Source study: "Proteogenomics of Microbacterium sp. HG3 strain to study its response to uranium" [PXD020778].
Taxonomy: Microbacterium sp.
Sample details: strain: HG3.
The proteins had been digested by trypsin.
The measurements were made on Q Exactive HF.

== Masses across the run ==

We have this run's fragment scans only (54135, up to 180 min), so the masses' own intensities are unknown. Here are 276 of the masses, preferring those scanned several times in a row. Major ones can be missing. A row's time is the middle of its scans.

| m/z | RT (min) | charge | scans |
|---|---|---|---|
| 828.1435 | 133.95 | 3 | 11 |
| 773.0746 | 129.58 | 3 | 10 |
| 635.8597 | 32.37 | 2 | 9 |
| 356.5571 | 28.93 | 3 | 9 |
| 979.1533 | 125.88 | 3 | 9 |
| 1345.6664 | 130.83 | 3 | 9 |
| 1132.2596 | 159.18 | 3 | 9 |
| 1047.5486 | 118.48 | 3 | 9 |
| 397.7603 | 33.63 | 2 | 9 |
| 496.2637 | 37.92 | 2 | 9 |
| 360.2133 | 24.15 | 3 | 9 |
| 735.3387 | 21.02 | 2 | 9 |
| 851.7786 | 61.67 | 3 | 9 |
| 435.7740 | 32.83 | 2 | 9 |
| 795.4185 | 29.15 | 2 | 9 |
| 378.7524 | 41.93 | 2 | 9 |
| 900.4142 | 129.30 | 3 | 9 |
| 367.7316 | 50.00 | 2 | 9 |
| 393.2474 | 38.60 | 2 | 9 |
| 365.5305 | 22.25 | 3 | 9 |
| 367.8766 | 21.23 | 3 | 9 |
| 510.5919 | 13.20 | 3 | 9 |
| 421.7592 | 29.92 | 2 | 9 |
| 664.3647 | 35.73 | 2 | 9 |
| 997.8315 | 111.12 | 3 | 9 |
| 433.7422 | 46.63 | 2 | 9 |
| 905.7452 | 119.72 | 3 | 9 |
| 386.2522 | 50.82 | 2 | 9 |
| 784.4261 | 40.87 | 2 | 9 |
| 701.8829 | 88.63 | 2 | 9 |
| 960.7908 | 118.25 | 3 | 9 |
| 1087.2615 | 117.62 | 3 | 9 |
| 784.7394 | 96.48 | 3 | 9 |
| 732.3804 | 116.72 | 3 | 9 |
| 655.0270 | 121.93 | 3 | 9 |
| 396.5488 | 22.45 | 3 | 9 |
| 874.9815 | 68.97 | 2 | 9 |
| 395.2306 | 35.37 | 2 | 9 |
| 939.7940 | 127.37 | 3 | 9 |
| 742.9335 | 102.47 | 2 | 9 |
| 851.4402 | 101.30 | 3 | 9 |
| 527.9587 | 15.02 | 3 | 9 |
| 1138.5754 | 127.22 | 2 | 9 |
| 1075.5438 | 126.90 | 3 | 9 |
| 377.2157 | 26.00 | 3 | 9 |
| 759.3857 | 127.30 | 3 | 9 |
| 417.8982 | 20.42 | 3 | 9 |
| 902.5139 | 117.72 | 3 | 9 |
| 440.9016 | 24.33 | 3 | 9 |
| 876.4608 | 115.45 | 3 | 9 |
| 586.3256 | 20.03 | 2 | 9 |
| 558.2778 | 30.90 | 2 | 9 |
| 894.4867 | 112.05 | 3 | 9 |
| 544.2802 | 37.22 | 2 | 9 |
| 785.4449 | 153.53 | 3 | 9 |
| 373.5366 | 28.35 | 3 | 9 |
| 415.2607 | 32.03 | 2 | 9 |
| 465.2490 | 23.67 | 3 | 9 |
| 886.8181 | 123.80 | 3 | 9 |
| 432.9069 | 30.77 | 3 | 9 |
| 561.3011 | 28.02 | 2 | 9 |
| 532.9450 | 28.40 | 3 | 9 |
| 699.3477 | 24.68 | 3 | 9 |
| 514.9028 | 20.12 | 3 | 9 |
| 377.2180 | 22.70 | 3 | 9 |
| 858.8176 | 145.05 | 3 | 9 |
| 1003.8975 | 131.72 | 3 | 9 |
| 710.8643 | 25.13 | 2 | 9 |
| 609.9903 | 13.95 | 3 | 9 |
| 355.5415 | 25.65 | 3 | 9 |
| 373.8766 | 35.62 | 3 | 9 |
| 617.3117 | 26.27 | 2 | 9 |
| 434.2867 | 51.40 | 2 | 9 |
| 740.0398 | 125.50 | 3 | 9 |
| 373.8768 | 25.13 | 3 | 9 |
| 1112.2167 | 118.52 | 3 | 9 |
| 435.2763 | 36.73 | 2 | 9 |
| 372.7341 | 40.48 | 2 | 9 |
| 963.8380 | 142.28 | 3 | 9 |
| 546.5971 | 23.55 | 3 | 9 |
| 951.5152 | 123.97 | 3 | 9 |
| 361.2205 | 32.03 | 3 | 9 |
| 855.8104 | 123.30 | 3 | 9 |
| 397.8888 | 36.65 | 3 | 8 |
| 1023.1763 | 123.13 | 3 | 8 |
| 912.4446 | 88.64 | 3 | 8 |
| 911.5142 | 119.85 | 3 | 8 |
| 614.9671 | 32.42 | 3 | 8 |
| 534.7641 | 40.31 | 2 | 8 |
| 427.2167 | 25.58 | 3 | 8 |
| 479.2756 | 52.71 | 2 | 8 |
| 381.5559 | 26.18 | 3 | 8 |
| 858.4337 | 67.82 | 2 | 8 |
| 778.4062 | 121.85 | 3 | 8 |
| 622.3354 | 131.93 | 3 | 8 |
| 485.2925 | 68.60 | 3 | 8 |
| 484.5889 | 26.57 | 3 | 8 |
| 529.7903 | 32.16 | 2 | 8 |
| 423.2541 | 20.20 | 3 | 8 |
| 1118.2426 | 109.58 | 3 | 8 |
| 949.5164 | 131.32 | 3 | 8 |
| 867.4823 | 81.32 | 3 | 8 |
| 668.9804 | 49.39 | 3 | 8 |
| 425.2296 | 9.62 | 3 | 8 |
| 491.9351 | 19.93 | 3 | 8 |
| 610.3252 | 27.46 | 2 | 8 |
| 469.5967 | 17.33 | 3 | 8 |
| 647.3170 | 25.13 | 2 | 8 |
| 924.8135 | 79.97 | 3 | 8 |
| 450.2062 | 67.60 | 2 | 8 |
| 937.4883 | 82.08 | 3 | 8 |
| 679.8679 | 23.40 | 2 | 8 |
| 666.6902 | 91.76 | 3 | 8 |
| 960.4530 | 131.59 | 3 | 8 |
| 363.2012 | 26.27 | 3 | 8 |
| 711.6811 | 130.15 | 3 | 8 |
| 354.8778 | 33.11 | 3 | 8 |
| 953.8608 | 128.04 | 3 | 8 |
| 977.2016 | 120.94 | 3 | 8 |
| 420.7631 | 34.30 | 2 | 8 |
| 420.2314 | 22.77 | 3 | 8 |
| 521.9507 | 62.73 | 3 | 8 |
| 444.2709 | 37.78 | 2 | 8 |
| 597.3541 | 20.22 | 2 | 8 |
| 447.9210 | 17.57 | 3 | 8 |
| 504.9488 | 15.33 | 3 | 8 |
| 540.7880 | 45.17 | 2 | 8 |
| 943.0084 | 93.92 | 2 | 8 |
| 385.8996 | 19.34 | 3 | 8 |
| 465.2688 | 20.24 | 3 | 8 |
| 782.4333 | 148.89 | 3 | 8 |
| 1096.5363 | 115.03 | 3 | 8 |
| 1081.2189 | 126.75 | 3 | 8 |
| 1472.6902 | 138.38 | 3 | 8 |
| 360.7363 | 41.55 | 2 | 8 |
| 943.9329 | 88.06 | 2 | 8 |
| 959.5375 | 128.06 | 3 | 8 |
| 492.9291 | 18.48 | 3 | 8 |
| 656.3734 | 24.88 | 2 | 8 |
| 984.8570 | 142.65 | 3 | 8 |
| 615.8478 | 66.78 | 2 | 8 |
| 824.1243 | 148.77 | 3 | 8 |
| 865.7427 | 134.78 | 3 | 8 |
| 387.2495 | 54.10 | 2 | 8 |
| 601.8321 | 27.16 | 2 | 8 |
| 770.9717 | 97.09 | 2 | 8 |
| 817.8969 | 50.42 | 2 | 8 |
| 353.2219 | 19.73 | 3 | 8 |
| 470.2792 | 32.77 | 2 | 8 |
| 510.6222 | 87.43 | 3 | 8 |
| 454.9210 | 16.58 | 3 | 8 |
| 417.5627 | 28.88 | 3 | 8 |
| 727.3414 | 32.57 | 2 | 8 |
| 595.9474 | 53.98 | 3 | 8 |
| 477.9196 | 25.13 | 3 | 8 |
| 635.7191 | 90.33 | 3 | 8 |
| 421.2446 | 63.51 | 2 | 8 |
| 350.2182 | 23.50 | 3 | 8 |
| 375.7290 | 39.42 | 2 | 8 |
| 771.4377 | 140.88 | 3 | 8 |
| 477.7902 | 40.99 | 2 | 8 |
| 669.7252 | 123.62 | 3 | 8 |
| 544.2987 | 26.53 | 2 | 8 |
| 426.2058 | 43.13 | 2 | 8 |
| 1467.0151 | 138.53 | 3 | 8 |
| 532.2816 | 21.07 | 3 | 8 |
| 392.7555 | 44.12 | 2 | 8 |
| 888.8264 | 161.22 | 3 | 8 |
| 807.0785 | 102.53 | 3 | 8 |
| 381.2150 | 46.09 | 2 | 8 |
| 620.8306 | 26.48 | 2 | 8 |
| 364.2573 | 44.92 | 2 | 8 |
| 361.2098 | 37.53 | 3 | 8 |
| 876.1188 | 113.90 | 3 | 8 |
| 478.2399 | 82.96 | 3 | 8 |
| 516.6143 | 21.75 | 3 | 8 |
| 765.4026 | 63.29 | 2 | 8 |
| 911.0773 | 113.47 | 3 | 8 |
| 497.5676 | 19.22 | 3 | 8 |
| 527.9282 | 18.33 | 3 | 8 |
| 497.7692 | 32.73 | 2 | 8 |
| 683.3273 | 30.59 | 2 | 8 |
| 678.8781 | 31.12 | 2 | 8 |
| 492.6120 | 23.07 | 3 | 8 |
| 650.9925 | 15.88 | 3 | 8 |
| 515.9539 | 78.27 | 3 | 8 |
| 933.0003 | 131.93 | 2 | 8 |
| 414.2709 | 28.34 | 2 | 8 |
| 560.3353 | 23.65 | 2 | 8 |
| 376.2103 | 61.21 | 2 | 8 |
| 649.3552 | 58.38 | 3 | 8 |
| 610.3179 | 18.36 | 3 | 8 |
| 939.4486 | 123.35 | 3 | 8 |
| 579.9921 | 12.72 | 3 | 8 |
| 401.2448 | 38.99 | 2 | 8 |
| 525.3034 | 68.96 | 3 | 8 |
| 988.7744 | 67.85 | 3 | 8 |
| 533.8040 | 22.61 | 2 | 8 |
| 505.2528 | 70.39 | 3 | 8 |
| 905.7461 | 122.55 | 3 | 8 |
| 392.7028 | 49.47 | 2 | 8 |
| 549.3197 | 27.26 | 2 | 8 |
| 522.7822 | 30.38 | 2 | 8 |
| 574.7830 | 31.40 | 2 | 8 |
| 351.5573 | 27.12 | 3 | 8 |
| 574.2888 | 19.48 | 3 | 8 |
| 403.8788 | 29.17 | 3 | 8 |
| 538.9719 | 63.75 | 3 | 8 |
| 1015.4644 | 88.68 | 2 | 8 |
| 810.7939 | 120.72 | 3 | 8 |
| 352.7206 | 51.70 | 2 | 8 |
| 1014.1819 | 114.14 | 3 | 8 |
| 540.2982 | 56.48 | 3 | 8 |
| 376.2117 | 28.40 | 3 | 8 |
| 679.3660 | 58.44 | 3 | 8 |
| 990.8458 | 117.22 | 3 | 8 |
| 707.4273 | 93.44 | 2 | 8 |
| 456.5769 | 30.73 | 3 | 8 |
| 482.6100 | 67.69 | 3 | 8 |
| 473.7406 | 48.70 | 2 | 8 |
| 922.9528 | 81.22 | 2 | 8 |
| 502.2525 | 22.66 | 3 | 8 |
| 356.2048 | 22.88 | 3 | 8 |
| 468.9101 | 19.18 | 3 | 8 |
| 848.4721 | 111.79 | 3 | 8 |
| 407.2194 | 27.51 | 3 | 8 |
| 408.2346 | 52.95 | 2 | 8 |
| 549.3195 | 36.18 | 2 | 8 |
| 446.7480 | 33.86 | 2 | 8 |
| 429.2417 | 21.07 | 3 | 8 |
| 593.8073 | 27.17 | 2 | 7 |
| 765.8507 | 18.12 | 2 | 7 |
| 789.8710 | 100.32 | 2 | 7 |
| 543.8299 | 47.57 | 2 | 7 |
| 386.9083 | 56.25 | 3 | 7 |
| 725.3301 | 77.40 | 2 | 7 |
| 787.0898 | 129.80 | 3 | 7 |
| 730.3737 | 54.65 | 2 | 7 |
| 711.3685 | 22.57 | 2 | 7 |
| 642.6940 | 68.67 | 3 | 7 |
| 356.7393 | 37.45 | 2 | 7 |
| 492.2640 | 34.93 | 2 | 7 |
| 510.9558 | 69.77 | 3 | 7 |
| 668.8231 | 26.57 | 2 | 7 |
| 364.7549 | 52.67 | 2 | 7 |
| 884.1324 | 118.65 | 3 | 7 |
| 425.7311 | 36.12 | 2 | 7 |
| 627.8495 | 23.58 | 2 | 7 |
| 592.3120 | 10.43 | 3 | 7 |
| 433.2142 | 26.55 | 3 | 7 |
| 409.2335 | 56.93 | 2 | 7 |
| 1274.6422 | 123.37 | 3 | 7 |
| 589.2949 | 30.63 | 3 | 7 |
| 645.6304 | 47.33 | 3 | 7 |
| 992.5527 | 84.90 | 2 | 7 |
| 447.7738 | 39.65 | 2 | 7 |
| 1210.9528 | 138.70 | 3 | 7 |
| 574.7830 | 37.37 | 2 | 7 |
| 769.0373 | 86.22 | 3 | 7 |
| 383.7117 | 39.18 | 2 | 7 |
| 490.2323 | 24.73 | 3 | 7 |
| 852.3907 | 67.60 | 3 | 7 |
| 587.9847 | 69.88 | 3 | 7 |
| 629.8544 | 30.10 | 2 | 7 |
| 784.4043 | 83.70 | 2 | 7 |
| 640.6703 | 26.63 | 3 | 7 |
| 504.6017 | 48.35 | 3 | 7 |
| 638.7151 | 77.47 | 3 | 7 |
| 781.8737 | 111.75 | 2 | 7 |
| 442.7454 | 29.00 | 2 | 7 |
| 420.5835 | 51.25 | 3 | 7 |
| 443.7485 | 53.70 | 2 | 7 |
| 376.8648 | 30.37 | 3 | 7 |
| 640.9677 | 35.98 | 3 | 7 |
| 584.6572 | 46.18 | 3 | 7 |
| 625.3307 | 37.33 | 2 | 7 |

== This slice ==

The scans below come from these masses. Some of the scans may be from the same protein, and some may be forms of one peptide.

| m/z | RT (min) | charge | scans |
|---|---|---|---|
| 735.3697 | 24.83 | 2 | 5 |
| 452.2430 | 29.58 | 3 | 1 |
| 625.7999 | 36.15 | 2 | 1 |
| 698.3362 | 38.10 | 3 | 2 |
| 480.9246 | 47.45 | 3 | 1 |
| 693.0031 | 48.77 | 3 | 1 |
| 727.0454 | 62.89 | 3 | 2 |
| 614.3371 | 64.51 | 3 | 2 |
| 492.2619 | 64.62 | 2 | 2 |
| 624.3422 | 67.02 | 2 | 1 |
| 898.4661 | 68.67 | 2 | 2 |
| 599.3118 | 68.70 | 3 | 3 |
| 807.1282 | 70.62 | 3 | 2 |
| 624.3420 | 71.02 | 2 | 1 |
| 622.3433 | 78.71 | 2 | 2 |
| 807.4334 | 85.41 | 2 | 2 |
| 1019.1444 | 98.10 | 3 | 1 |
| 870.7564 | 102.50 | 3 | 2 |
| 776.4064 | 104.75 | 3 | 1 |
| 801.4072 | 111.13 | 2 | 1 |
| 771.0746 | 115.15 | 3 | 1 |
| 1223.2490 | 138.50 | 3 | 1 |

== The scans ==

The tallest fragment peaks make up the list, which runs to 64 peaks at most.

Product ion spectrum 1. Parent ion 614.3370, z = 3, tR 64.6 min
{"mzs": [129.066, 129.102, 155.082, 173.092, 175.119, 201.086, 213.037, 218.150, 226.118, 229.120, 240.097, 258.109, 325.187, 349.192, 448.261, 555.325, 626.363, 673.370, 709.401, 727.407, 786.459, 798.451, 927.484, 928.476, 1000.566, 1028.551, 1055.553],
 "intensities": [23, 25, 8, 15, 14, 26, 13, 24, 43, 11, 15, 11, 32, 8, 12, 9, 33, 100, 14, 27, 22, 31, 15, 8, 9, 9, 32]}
Proposed peptide: ARDVLATAEQLPQVMAK (confidence 99%)
Protein: DNA translocase FtsK (PWF71_09565, A0AAJ5SEI1, Microbacterium maritypicum)
Fragment ions: y1-H2O 129.102; int AT-H2O 155.082; int AT 173.092; int AE 201.086; y2 218.150; int PQ 226.118; int EQ-H2O 240.097; int EQ 258.109; int PQV 325.187; y3 349.192; y4 448.261; b5 555.325; b6 626.363; y6 673.370; b7-H2O 709.401; b7 727.407; y7 786.459; b8 798.451; b9 927.484; b10 1055.553

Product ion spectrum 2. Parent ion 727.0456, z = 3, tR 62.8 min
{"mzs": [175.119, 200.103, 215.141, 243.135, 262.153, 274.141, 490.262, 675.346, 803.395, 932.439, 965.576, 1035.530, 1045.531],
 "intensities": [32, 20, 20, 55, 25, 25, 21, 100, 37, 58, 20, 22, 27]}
Proposed peptide: NPKPC(cam)PVLEVIEQGQVESR (confidence 90%)
Fragment ions: y1 175.119; int LE-CO 215.141; int LE 243.135; y2 262.153; y4 490.262; y6 675.346; y7 803.395; y8 932.439; b9 1035.530; y9 1045.531

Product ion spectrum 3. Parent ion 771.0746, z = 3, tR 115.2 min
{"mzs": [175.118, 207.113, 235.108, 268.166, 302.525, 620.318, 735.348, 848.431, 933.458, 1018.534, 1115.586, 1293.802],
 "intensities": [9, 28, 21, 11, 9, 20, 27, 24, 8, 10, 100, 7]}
Proposed peptide: AYLDAGATAVFIPGILDMNVTR with an M+3 precursor (confidence 90%)
Protein: Isocitrate lyase/phosphoenolpyruvate mutase family protein (PWF71_09870, A0AAJ5SH37, Microbacterium maritypicum)
Fragment ions: y1 175.118; a2 207.113; b2 235.108; int IPG 268.166; y5 620.318; y6 735.348; y7 848.431; b10 933.458; y9 1018.534; y10 1115.586

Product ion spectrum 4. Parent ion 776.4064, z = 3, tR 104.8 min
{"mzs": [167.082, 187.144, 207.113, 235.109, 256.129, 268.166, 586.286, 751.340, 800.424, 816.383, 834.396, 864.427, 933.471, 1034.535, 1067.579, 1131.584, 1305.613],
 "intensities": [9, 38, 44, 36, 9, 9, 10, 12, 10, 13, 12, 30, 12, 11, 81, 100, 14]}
Proposed peptide: AYLDAGATAVFIPGILDM(ox)NVTR with an M+3 precursor (confidence 90%)
Protein: Isocitrate lyase/phosphoenolpyruvate mutase family protein (PWF71_09870, A0AAJ5SH37, Microbacterium maritypicum)
Fragment ions: a2 207.113; b2 235.109; int IPG 268.166; y6 751.340; y7-CH4SO 800.424; b9-H2O 816.383; b9 834.396; y7 864.427; b10 933.471; y9 1034.535; y10 1131.584

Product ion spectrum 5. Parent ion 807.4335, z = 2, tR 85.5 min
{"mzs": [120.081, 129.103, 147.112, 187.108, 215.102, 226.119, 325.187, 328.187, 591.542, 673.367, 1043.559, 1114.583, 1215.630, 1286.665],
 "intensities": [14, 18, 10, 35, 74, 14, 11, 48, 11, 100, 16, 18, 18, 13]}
Proposed peptide: DVLATAEQLPQVMAK (confidence 99%)
Protein: DNA translocase FtsK (PWF71_09565, A0AAJ5SEI1, Microbacterium maritypicum)
Fragment ions: y1-H2O 129.103; y1 147.112; a2 187.108; b2 215.102; int PQ 226.119; int PQV 325.187; b3 328.187; y6 673.367; y9 1043.559; y10 1114.583; y11 1215.630; y12 1286.665

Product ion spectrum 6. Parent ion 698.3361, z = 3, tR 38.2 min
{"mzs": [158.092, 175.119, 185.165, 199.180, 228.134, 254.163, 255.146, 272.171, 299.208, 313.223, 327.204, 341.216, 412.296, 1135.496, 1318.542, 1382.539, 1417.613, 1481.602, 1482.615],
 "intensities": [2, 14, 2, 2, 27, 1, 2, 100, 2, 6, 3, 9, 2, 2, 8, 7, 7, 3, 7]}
Proposed peptide: GGLIVSC(cam)QAYPGEAM(ox)RDPR (confidence 60%)
Protein: N-acetylmannosamine-6-phosphate 2-epimerase (NMQ05_17650, A0ACD4B5P9, Microbacterium maritypicum), if the peptide is right
Fragment ions: y1-NH3 158.092; y1 175.119; b3 228.134; y2-H2O 254.163; y2-NH3 255.146; y2 272.171; a4 313.223; b4 341.216

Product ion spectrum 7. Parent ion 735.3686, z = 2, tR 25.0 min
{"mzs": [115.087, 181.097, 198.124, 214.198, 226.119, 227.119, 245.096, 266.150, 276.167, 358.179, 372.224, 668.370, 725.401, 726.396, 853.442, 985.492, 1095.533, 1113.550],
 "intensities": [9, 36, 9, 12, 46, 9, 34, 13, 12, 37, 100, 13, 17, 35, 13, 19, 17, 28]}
Proposed peptide: M(ox)PLQMQGPQAPQK (confidence 99%)
Protein: Cytochrome bc1 complex cytochrome c subunit (PWF71_06585, A0AAJ5VDQ2, Microbacterium maritypicum)
Fragment ions: b2-CH4SO 181.097; int PQ-CO 198.124; int PQ 226.119; int PQ iso1 227.119; b2 245.096; b3 358.179; y3 372.224; y6 668.370; y7 725.401; y8 853.442; y10-NH3 1095.533

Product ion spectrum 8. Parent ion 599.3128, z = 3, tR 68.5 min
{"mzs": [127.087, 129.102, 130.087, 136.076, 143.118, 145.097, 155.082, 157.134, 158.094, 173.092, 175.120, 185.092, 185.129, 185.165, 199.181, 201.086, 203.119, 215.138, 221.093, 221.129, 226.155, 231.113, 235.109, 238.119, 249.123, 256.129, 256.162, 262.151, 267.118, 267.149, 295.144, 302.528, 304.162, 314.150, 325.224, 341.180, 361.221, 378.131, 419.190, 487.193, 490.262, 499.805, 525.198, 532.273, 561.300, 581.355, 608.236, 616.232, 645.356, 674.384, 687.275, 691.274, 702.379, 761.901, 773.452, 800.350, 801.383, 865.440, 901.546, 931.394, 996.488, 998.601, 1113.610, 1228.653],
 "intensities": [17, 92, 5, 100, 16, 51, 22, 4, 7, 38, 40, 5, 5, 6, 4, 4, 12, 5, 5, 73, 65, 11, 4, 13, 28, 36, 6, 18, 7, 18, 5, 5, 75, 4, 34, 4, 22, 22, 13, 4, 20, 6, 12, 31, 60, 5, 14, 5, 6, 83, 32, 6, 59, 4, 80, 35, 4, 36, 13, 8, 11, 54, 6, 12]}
Proposed peptide: ATTFFDDPKVIAEVSR (confidence 99%)
Fragment ions: a2 145.097; b2-H2O 155.082; y1-NH3 158.094; b2 173.092; y1 175.120; b3-H2O 256.129; y2 262.151; int PKV 325.224; int DPK 341.180; y3 361.221; int FDD 378.131; y4 490.262; y9 2+ 499.805; int FFDD 525.198; y5 561.300; y6 674.384; y13 2+ 761.901; y7 773.452; y8 901.546; y9 998.601; y11 1228.653

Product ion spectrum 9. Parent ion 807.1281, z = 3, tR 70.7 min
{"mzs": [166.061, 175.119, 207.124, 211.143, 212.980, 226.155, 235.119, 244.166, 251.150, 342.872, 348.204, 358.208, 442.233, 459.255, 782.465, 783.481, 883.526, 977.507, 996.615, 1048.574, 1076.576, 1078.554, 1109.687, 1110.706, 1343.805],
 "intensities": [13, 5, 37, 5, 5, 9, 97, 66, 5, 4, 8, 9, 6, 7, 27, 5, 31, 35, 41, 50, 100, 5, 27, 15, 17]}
Proposed peptide: RVELTSYAGVPHLITPIITNPK (confidence 90%)
Protein: DNA translocase FtsK (PWF71_09565, A0AAJ5SEI1, Microbacterium maritypicum)
Fragment ions: int PH-CO 207.124; int PI 211.143; y2-H2O 226.155; int PH 235.119; y2 244.166; int HL 251.150; int PHL 348.204; y3 358.208; y4-NH3 442.233; y4 459.255; y7 782.465; y8 883.526; b9 977.507; y9 996.615; a10 1048.574; b10 1076.576; y10 1109.687; y12 1343.805

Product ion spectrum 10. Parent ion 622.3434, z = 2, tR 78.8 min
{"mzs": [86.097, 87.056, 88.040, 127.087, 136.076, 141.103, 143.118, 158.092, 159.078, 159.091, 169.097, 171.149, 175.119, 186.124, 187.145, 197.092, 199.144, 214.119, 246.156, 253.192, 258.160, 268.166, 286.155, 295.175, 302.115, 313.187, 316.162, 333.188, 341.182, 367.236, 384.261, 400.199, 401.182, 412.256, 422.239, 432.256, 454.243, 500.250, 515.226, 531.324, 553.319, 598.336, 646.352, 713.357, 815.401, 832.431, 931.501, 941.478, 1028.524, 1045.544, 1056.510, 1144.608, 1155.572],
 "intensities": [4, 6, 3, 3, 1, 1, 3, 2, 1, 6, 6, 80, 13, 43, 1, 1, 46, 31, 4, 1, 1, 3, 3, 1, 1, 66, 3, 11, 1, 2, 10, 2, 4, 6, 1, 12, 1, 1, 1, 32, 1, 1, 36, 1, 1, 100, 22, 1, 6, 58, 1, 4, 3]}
Proposed peptide: VVNVWDVVSAR (confidence 99%)
Protein: Isocitrate lyase/phosphoenolpyruvate mutase family protein (PWF71_09870, A0AAJ5SH37, Microbacterium maritypicum)
Fragment ions: immonium N 87.056; immonium D 88.040; y1-NH3 158.092; int SA 159.078; immonium W 159.091; a2 171.149; y1 175.119; int VN-CO 186.124; b2 199.144; int VN 214.119; y2 246.156; int VW-CO 258.160; int VW 286.155; b3-H2O 295.175; int WD 302.115; b3 313.187; y3-NH3 316.162; y3 333.188; a4 384.261; int NVW 400.199; int VWD 401.182; b4 412.256; y4 432.256; int VWDV 500.250; int NVWD 515.226; y5 531.324; b5 598.336; y6 646.352; b6 713.357; y7-NH3 815.401; y7 832.431; y8 931.501; y9-NH3 1028.524; y9 1045.544; y10 1144.608

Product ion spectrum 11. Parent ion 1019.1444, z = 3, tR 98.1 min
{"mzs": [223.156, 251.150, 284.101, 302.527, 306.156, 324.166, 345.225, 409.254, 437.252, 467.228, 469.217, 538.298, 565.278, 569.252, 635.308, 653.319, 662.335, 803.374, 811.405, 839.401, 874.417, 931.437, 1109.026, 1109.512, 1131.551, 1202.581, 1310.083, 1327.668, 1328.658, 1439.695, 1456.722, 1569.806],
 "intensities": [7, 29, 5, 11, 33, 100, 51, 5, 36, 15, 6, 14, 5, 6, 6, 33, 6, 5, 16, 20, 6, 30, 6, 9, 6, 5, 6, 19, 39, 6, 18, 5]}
Proposed peptide: SVHLTDWPDEAQFPAADEIRDAMDAVR (confidence 90%)
Fragment ions: int HL-CO 223.156; int HL 251.150; b3-H2O 306.156; b3 324.166; y3 345.225; a4 409.254; b4 437.252; y8 2+ 467.228; b5 538.298; b6-H2O 635.308; b6 653.319; y6 662.335; b14-H2O 2+ 803.374; a7 811.405; b7 839.401; b16-H2O 2+ 874.417; y20 2+ 1109.026; y23 2+ 1310.083

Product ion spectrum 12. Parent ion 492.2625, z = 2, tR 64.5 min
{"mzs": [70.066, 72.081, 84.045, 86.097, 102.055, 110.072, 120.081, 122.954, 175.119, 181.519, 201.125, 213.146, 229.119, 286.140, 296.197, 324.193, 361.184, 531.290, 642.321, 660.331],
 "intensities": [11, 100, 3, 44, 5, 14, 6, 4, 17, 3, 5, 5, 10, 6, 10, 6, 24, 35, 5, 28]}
Proposed peptide: (pyro)-QLVEGIGER (confidence 99%)
Protein: Isocitrate lyase/phosphoenolpyruvate mutase family protein (PWF71_09870, A0AAJ5SH37, Microbacterium maritypicum)
Fragment ions: immonium V 72.081; a1 84.045; immonium L/I 86.097; immonium E 102.055; y1 175.119; int VE-CO 201.125; int VE 229.119; int VEG 286.140; a3 296.197; b3 324.193; y3 361.184; y5 531.290; y6-H2O 642.321; y6 660.331

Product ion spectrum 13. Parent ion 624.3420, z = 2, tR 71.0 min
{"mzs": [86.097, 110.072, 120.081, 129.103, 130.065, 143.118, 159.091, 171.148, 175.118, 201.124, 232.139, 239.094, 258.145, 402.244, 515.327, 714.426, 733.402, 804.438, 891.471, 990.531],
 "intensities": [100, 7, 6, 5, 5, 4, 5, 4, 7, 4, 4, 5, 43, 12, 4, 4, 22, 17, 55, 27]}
Proposed peptide: SGIVSASMLGLGR (confidence 99%)
Protein: Phosphate ABC transporter permease subunit PstC (pstC, A0ACD4B412, Microbacterium maritypicum)
Fragment ions: immonium L/I 86.097; y1 175.118; y2 232.139; b3 258.145; y4 402.244; y5 515.327; y7 733.402; y8 804.438; y9 891.471; y10 990.531

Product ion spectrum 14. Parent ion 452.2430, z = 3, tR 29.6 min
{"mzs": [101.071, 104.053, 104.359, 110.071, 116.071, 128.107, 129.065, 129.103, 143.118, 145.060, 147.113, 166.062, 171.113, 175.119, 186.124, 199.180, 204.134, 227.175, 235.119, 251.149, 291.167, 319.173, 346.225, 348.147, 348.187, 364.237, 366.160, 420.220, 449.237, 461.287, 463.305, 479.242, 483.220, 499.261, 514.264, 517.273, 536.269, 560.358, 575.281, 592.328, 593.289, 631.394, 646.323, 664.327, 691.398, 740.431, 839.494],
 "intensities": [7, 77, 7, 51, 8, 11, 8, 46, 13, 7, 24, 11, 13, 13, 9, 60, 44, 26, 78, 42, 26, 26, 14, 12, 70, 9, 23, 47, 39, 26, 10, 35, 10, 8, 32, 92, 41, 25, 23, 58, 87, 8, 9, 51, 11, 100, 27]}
Proposed peptide: MPHLLVAGSTGSGK (confidence 99%)
Protein: DNA translocase FtsK (PWF71_09565, A0AAJ5SEI1, Microbacterium maritypicum)
Fragment ions: int AG-CO 101.071; immonium M 104.053; immonium H 110.071; int AG 129.065; y1-H2O 129.103; int VA-CO 143.118; int GS 145.060; y1 147.113; int VA 171.113; y2-H2O 186.124; y2 204.134; int PH 235.119; int HL 251.149; y3 291.167; b3-H2O 348.147; y4 348.187; int HLL 364.237; b3 366.160; y5 449.237; int PHLL 461.287; int HLLV 463.305; b4 479.242; y6 536.269; int PHLLV 560.358; y7-H2O 575.281; b5 592.328; y7 593.289; int PHLLVA 631.394; y8-H2O 646.323; y8 664.327; b6 691.398
Probable co-eluting peptide: LILREDVPTSGR (3+, m/z 452.59): y1 175.119; b2 227.175; y3 319.173; y4 420.220; y5 517.273; b6 740.431; b7 839.494

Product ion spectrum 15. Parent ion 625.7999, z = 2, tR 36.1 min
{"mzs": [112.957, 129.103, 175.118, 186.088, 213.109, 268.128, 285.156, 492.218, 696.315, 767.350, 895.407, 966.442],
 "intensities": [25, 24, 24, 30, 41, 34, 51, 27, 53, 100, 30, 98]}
Proposed peptide: QGVAQAGFEMGR (confidence 99%)
Fragment ions: y1 175.118; b2 186.088; b3-NH3 268.128; b3 285.156; y4 492.218; y6 696.315; y7 767.350; y8 895.407; y9 966.442

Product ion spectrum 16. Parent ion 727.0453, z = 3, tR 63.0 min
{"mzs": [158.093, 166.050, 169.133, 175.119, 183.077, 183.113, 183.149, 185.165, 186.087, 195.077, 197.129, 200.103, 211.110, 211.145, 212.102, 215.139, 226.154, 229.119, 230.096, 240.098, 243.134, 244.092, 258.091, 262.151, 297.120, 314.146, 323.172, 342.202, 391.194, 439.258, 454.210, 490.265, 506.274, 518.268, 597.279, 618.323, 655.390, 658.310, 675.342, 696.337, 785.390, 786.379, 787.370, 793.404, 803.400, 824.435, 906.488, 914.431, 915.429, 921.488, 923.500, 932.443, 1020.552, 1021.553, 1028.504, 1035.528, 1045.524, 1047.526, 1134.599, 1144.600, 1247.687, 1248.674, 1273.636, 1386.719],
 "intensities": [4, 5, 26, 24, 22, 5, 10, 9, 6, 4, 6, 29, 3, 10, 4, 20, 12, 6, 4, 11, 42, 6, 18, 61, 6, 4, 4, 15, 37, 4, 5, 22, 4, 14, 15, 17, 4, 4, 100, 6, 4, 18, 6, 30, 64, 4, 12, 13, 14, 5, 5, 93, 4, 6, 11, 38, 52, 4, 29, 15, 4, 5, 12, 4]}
Same precursor as scan 2 and at about the same time. Shared peaks include scan 2's b9, y1, y2, y4, y6, y7, y8 and y9.
Proposed peptide: NPKPC(cam)PVLEVIEQGQVESR (confidence 99%)
Fragment ions: y1-NH3 158.093; int PV-CO 169.133; y1 175.119; int QG 186.087; b2-NH3 195.077; int PV 197.129; b2 212.102; int LE-CO 215.139; int PK 226.154; int EV 229.119; int PC(cam)-CO 230.096; int LE 243.134; int PC(cam) 258.091; y2 262.151; int QGQ 314.146; b3-NH3 323.172; int VLE 342.202; y3 391.194; int PVLE 439.258; int PC(cam)PV 454.210; y4 490.265; b9 2+ 518.268; b5 597.279; y5 618.323; y6-NH3 658.310; y6 675.342; int PC(cam)PVLE 696.337; y7-H2O 785.390; y7-NH3 786.379; b7 793.404; y7 803.400; b8 906.488; y8-H2O 914.431; y8-H2O iso1 915.429; y8 932.443; y9-NH3 1028.504; b9 1035.528; y9 1045.524; b10 1134.599; y10 1144.600; b11 1247.687; y11 1273.636; y12 1386.719

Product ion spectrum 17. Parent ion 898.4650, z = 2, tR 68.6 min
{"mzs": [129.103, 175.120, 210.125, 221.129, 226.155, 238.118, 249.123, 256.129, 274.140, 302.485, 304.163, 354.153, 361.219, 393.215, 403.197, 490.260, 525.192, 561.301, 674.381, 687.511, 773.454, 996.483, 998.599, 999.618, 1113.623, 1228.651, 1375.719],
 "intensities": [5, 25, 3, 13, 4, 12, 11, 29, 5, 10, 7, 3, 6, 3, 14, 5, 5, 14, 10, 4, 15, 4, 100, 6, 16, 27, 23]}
Same neutral mass as scan 8, at another charge and at about the same time. Recurring here: scan 8's y1, y3, y4, y5, y6, y7, y9 and y11.
Proposed peptide: ATTFFDDPKVIAEVSR (confidence 99%)
Fragment ions: y1 175.120; int TF-CO 221.129; int PK 226.155; int TF 249.123; b3-H2O 256.129; b3 274.140; y3 361.219; b4-H2O 403.197; y4 490.260; y5 561.301; y6 674.381; y7 773.454; y9 998.599; y10 1113.623; y11 1228.651; y12 1375.719

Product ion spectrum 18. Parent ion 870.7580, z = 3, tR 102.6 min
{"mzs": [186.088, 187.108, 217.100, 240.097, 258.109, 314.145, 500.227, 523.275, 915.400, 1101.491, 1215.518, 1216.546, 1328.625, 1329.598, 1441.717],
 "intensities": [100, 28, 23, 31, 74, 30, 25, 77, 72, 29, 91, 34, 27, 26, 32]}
Proposed peptide: GQQWIADELQLINWGGYDGGPHR (confidence 90%)
Fragment ions: b2 186.088; b3 314.145; b4 500.227; y5 523.275; y9 915.400; y10 1101.491; y11 1215.518; y12 1328.625; y13 1441.717

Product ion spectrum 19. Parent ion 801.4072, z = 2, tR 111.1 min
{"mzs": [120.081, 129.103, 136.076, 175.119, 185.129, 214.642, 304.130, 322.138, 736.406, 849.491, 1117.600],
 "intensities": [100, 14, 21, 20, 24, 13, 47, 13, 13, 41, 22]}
Proposed peptide: SSFVNSMITSLLM(ox)R (confidence 90%)
Protein: DNA translocase FtsK (PWF71_09565, A0AAJ5SEI1, Microbacterium maritypicum)
Fragment ions: immonium F 120.081; y1 175.119; b3-H2O 304.130; b3 322.138; y6 736.406; y7 849.491; y10-CH4SO 1117.600

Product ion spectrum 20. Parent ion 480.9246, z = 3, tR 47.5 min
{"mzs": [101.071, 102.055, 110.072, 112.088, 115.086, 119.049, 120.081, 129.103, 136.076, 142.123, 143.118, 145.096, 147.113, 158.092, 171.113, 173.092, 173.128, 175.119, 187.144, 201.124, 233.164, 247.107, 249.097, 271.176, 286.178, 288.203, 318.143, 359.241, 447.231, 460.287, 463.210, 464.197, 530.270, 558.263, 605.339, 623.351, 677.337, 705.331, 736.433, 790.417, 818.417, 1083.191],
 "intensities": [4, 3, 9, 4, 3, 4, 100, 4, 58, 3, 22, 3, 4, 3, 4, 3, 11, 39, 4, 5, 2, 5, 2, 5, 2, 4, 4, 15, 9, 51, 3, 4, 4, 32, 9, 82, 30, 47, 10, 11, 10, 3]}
Proposed peptide: TRDGQFLYTALR (confidence 99%)
Protein: Beta-propeller fold lactonase family protein (PWF71_00485, A0AAJ6AQZ8, Microbacterium maritypicum)
Fragment ions: immonium Q 101.071; immonium R-NH3 112.088; immonium F 120.081; immonium Y 136.076; int TA-CO 145.096; y1-NH3 158.092; int TA 173.092; y1 175.119; y2-NH3 271.176; int TAL 286.178; y2 288.203; y3 359.241; y4 460.287; a5 530.270; b5 558.263; y5-H2O 605.339; y5 623.351; a6 677.337; b6 705.331; y6 736.433; a7 790.417; b7 818.417

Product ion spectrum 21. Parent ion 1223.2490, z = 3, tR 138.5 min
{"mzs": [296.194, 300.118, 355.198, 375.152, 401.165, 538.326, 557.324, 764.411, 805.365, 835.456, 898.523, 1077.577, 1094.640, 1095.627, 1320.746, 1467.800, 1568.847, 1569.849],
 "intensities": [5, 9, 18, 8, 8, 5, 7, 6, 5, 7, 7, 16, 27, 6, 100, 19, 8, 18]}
Proposed peptide: none found

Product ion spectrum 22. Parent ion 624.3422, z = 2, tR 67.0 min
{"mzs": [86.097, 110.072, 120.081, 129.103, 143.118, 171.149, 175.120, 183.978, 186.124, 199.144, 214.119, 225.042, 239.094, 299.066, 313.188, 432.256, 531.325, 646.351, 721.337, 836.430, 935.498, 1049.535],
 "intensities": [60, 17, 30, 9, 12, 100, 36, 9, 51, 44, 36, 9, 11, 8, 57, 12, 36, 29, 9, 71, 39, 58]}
Against scan 10, this peptide measures about 4.00 Da heavier. Recurring here: that scan's b2, b3, y1, y4, y5 and y6. Moved by the same mass: scan 10's y7 to 836.430, y8 to 935.498, y9 to 1049.535.
Proposed peptide: VVNVW(kyn)DVVSAR (confidence 90%)
Protein: Isocitrate lyase/phosphoenolpyruvate mutase family protein (PWF71_09870, A0AAJ5SH37, Microbacterium maritypicum)
Fragment ions: a2 171.149; y1 175.120; int VN-CO 186.124; b2 199.144; int VN 214.119; b3 313.188; y4 432.256; y5 531.325; y6 646.351; y7 836.430; y8 935.498; y9 1049.535

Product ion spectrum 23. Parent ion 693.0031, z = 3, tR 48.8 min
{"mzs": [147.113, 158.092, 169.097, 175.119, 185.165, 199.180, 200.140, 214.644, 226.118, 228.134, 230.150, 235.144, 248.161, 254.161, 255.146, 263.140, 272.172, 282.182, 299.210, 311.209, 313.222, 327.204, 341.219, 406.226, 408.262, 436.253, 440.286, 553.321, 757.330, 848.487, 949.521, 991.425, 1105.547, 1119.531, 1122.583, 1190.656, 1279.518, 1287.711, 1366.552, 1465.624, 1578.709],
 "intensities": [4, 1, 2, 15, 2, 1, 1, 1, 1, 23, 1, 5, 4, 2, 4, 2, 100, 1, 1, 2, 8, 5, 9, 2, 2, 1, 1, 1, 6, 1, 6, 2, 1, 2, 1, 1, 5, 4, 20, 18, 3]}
Proposed peptide: GGLIVSC(cam)QAYPGEAMRDPR (confidence 90%)
Protein: N-acetylmannosamine-6-phosphate 2-epimerase (NMQ05_17650, A0ACD4B5P9, Microbacterium maritypicum)
Fragment ions: y1-NH3 158.092; y1 175.119; a3 200.140; b3 228.134; y2-H2O 254.161; y2-NH3 255.146; y2 272.172; a4 313.222; b4 341.219; b5 440.286

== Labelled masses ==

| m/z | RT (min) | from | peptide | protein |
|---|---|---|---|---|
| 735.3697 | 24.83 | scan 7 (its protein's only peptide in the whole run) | M(ox)PLQMQGPQAPQK | Cytochrome bc1 complex cytochrome c subunit (A0AAJ5VDQ2) (rests on one peptide) |
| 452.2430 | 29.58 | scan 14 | MPHLLVAGSTGSGK | DNA translocase FtsK (A0AAJ5SEI1) |
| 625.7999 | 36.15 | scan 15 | QGVAQAGFEMGR | - |
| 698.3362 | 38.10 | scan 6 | GGLIVSC(cam)QAYPGEAM(ox)RDPR (uncertain) | N-acetylmannosamine-6-phosphate 2-epimerase (A0ACD4B5P9), if the peptide is right |
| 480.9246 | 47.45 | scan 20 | TRDGQFLYTALR | Beta-propeller fold lactonase family protein (A0AAJ6AQZ8) |
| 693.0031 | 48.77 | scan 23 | GGLIVSC(cam)QAYPGEAMRDPR | N-acetylmannosamine-6-phosphate 2-epimerase (A0ACD4B5P9) |
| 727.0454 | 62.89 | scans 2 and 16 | NPKPC(cam)PVLEVIEQGQVESR | - |
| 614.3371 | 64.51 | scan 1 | ARDVLATAEQLPQVMAK | DNA translocase FtsK (A0AAJ5SEI1) |
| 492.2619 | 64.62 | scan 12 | (pyro)-QLVEGIGER | Isocitrate lyase/phosphoenolpyruvate mutase family protein (A0AAJ5SH37) |
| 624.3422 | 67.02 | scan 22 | VVNVW(kyn)DVVSAR | Isocitrate lyase/phosphoenolpyruvate mutase family protein (A0AAJ5SH37) |
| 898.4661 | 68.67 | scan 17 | ATTFFDDPKVIAEVSR | - |
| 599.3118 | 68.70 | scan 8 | ATTFFDDPKVIAEVSR | - |
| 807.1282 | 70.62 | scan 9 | RVELTSYAGVPHLITPIITNPK | DNA translocase FtsK (A0AAJ5SEI1) |
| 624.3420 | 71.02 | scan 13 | SGIVSASMLGLGR | pstC |
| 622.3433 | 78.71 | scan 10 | VVNVWDVVSAR | Isocitrate lyase/phosphoenolpyruvate mutase family protein (A0AAJ5SH37) |
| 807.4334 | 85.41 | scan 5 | DVLATAEQLPQVMAK | DNA translocase FtsK (A0AAJ5SEI1) |
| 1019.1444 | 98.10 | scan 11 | SVHLTDWPDEAQFPAADEIRDAMDAVR | - |
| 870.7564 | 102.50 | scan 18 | GQQWIADELQLINWGGYDGGPHR | - |
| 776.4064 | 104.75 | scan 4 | AYLDAGATAVFIPGILDM(ox)NVTR with an M+3 precursor | Isocitrate lyase/phosphoenolpyruvate mutase family protein (A0AAJ5SH37) |
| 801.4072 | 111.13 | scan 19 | SSFVNSMITSLLM(ox)R | DNA translocase FtsK (A0AAJ5SEI1) |
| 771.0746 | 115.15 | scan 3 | AYLDAGATAVFIPGILDMNVTR with an M+3 precursor | Isocitrate lyase/phosphoenolpyruvate mutase family protein (A0AAJ5SH37) |
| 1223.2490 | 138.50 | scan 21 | unassigned | - |

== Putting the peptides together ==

- Scans 1, 5, 9, 14 and 19: 5 peptides of DNA translocase FtsK (PWF71_09565, A0AAJ5SEI1, Microbacterium maritypicum). These scans cover residues 517-544, 559-580 and 839-855 of its 911 residues.
- Scans 3, 4, 10, 12 and 22: 3 peptides of Isocitrate lyase/phosphoenolpyruvate mutase family protein (PWF71_09870, A0AAJ5SH37, Microbacterium maritypicum). These scans cover residues 22-32 and 167-197 of its 256 residues.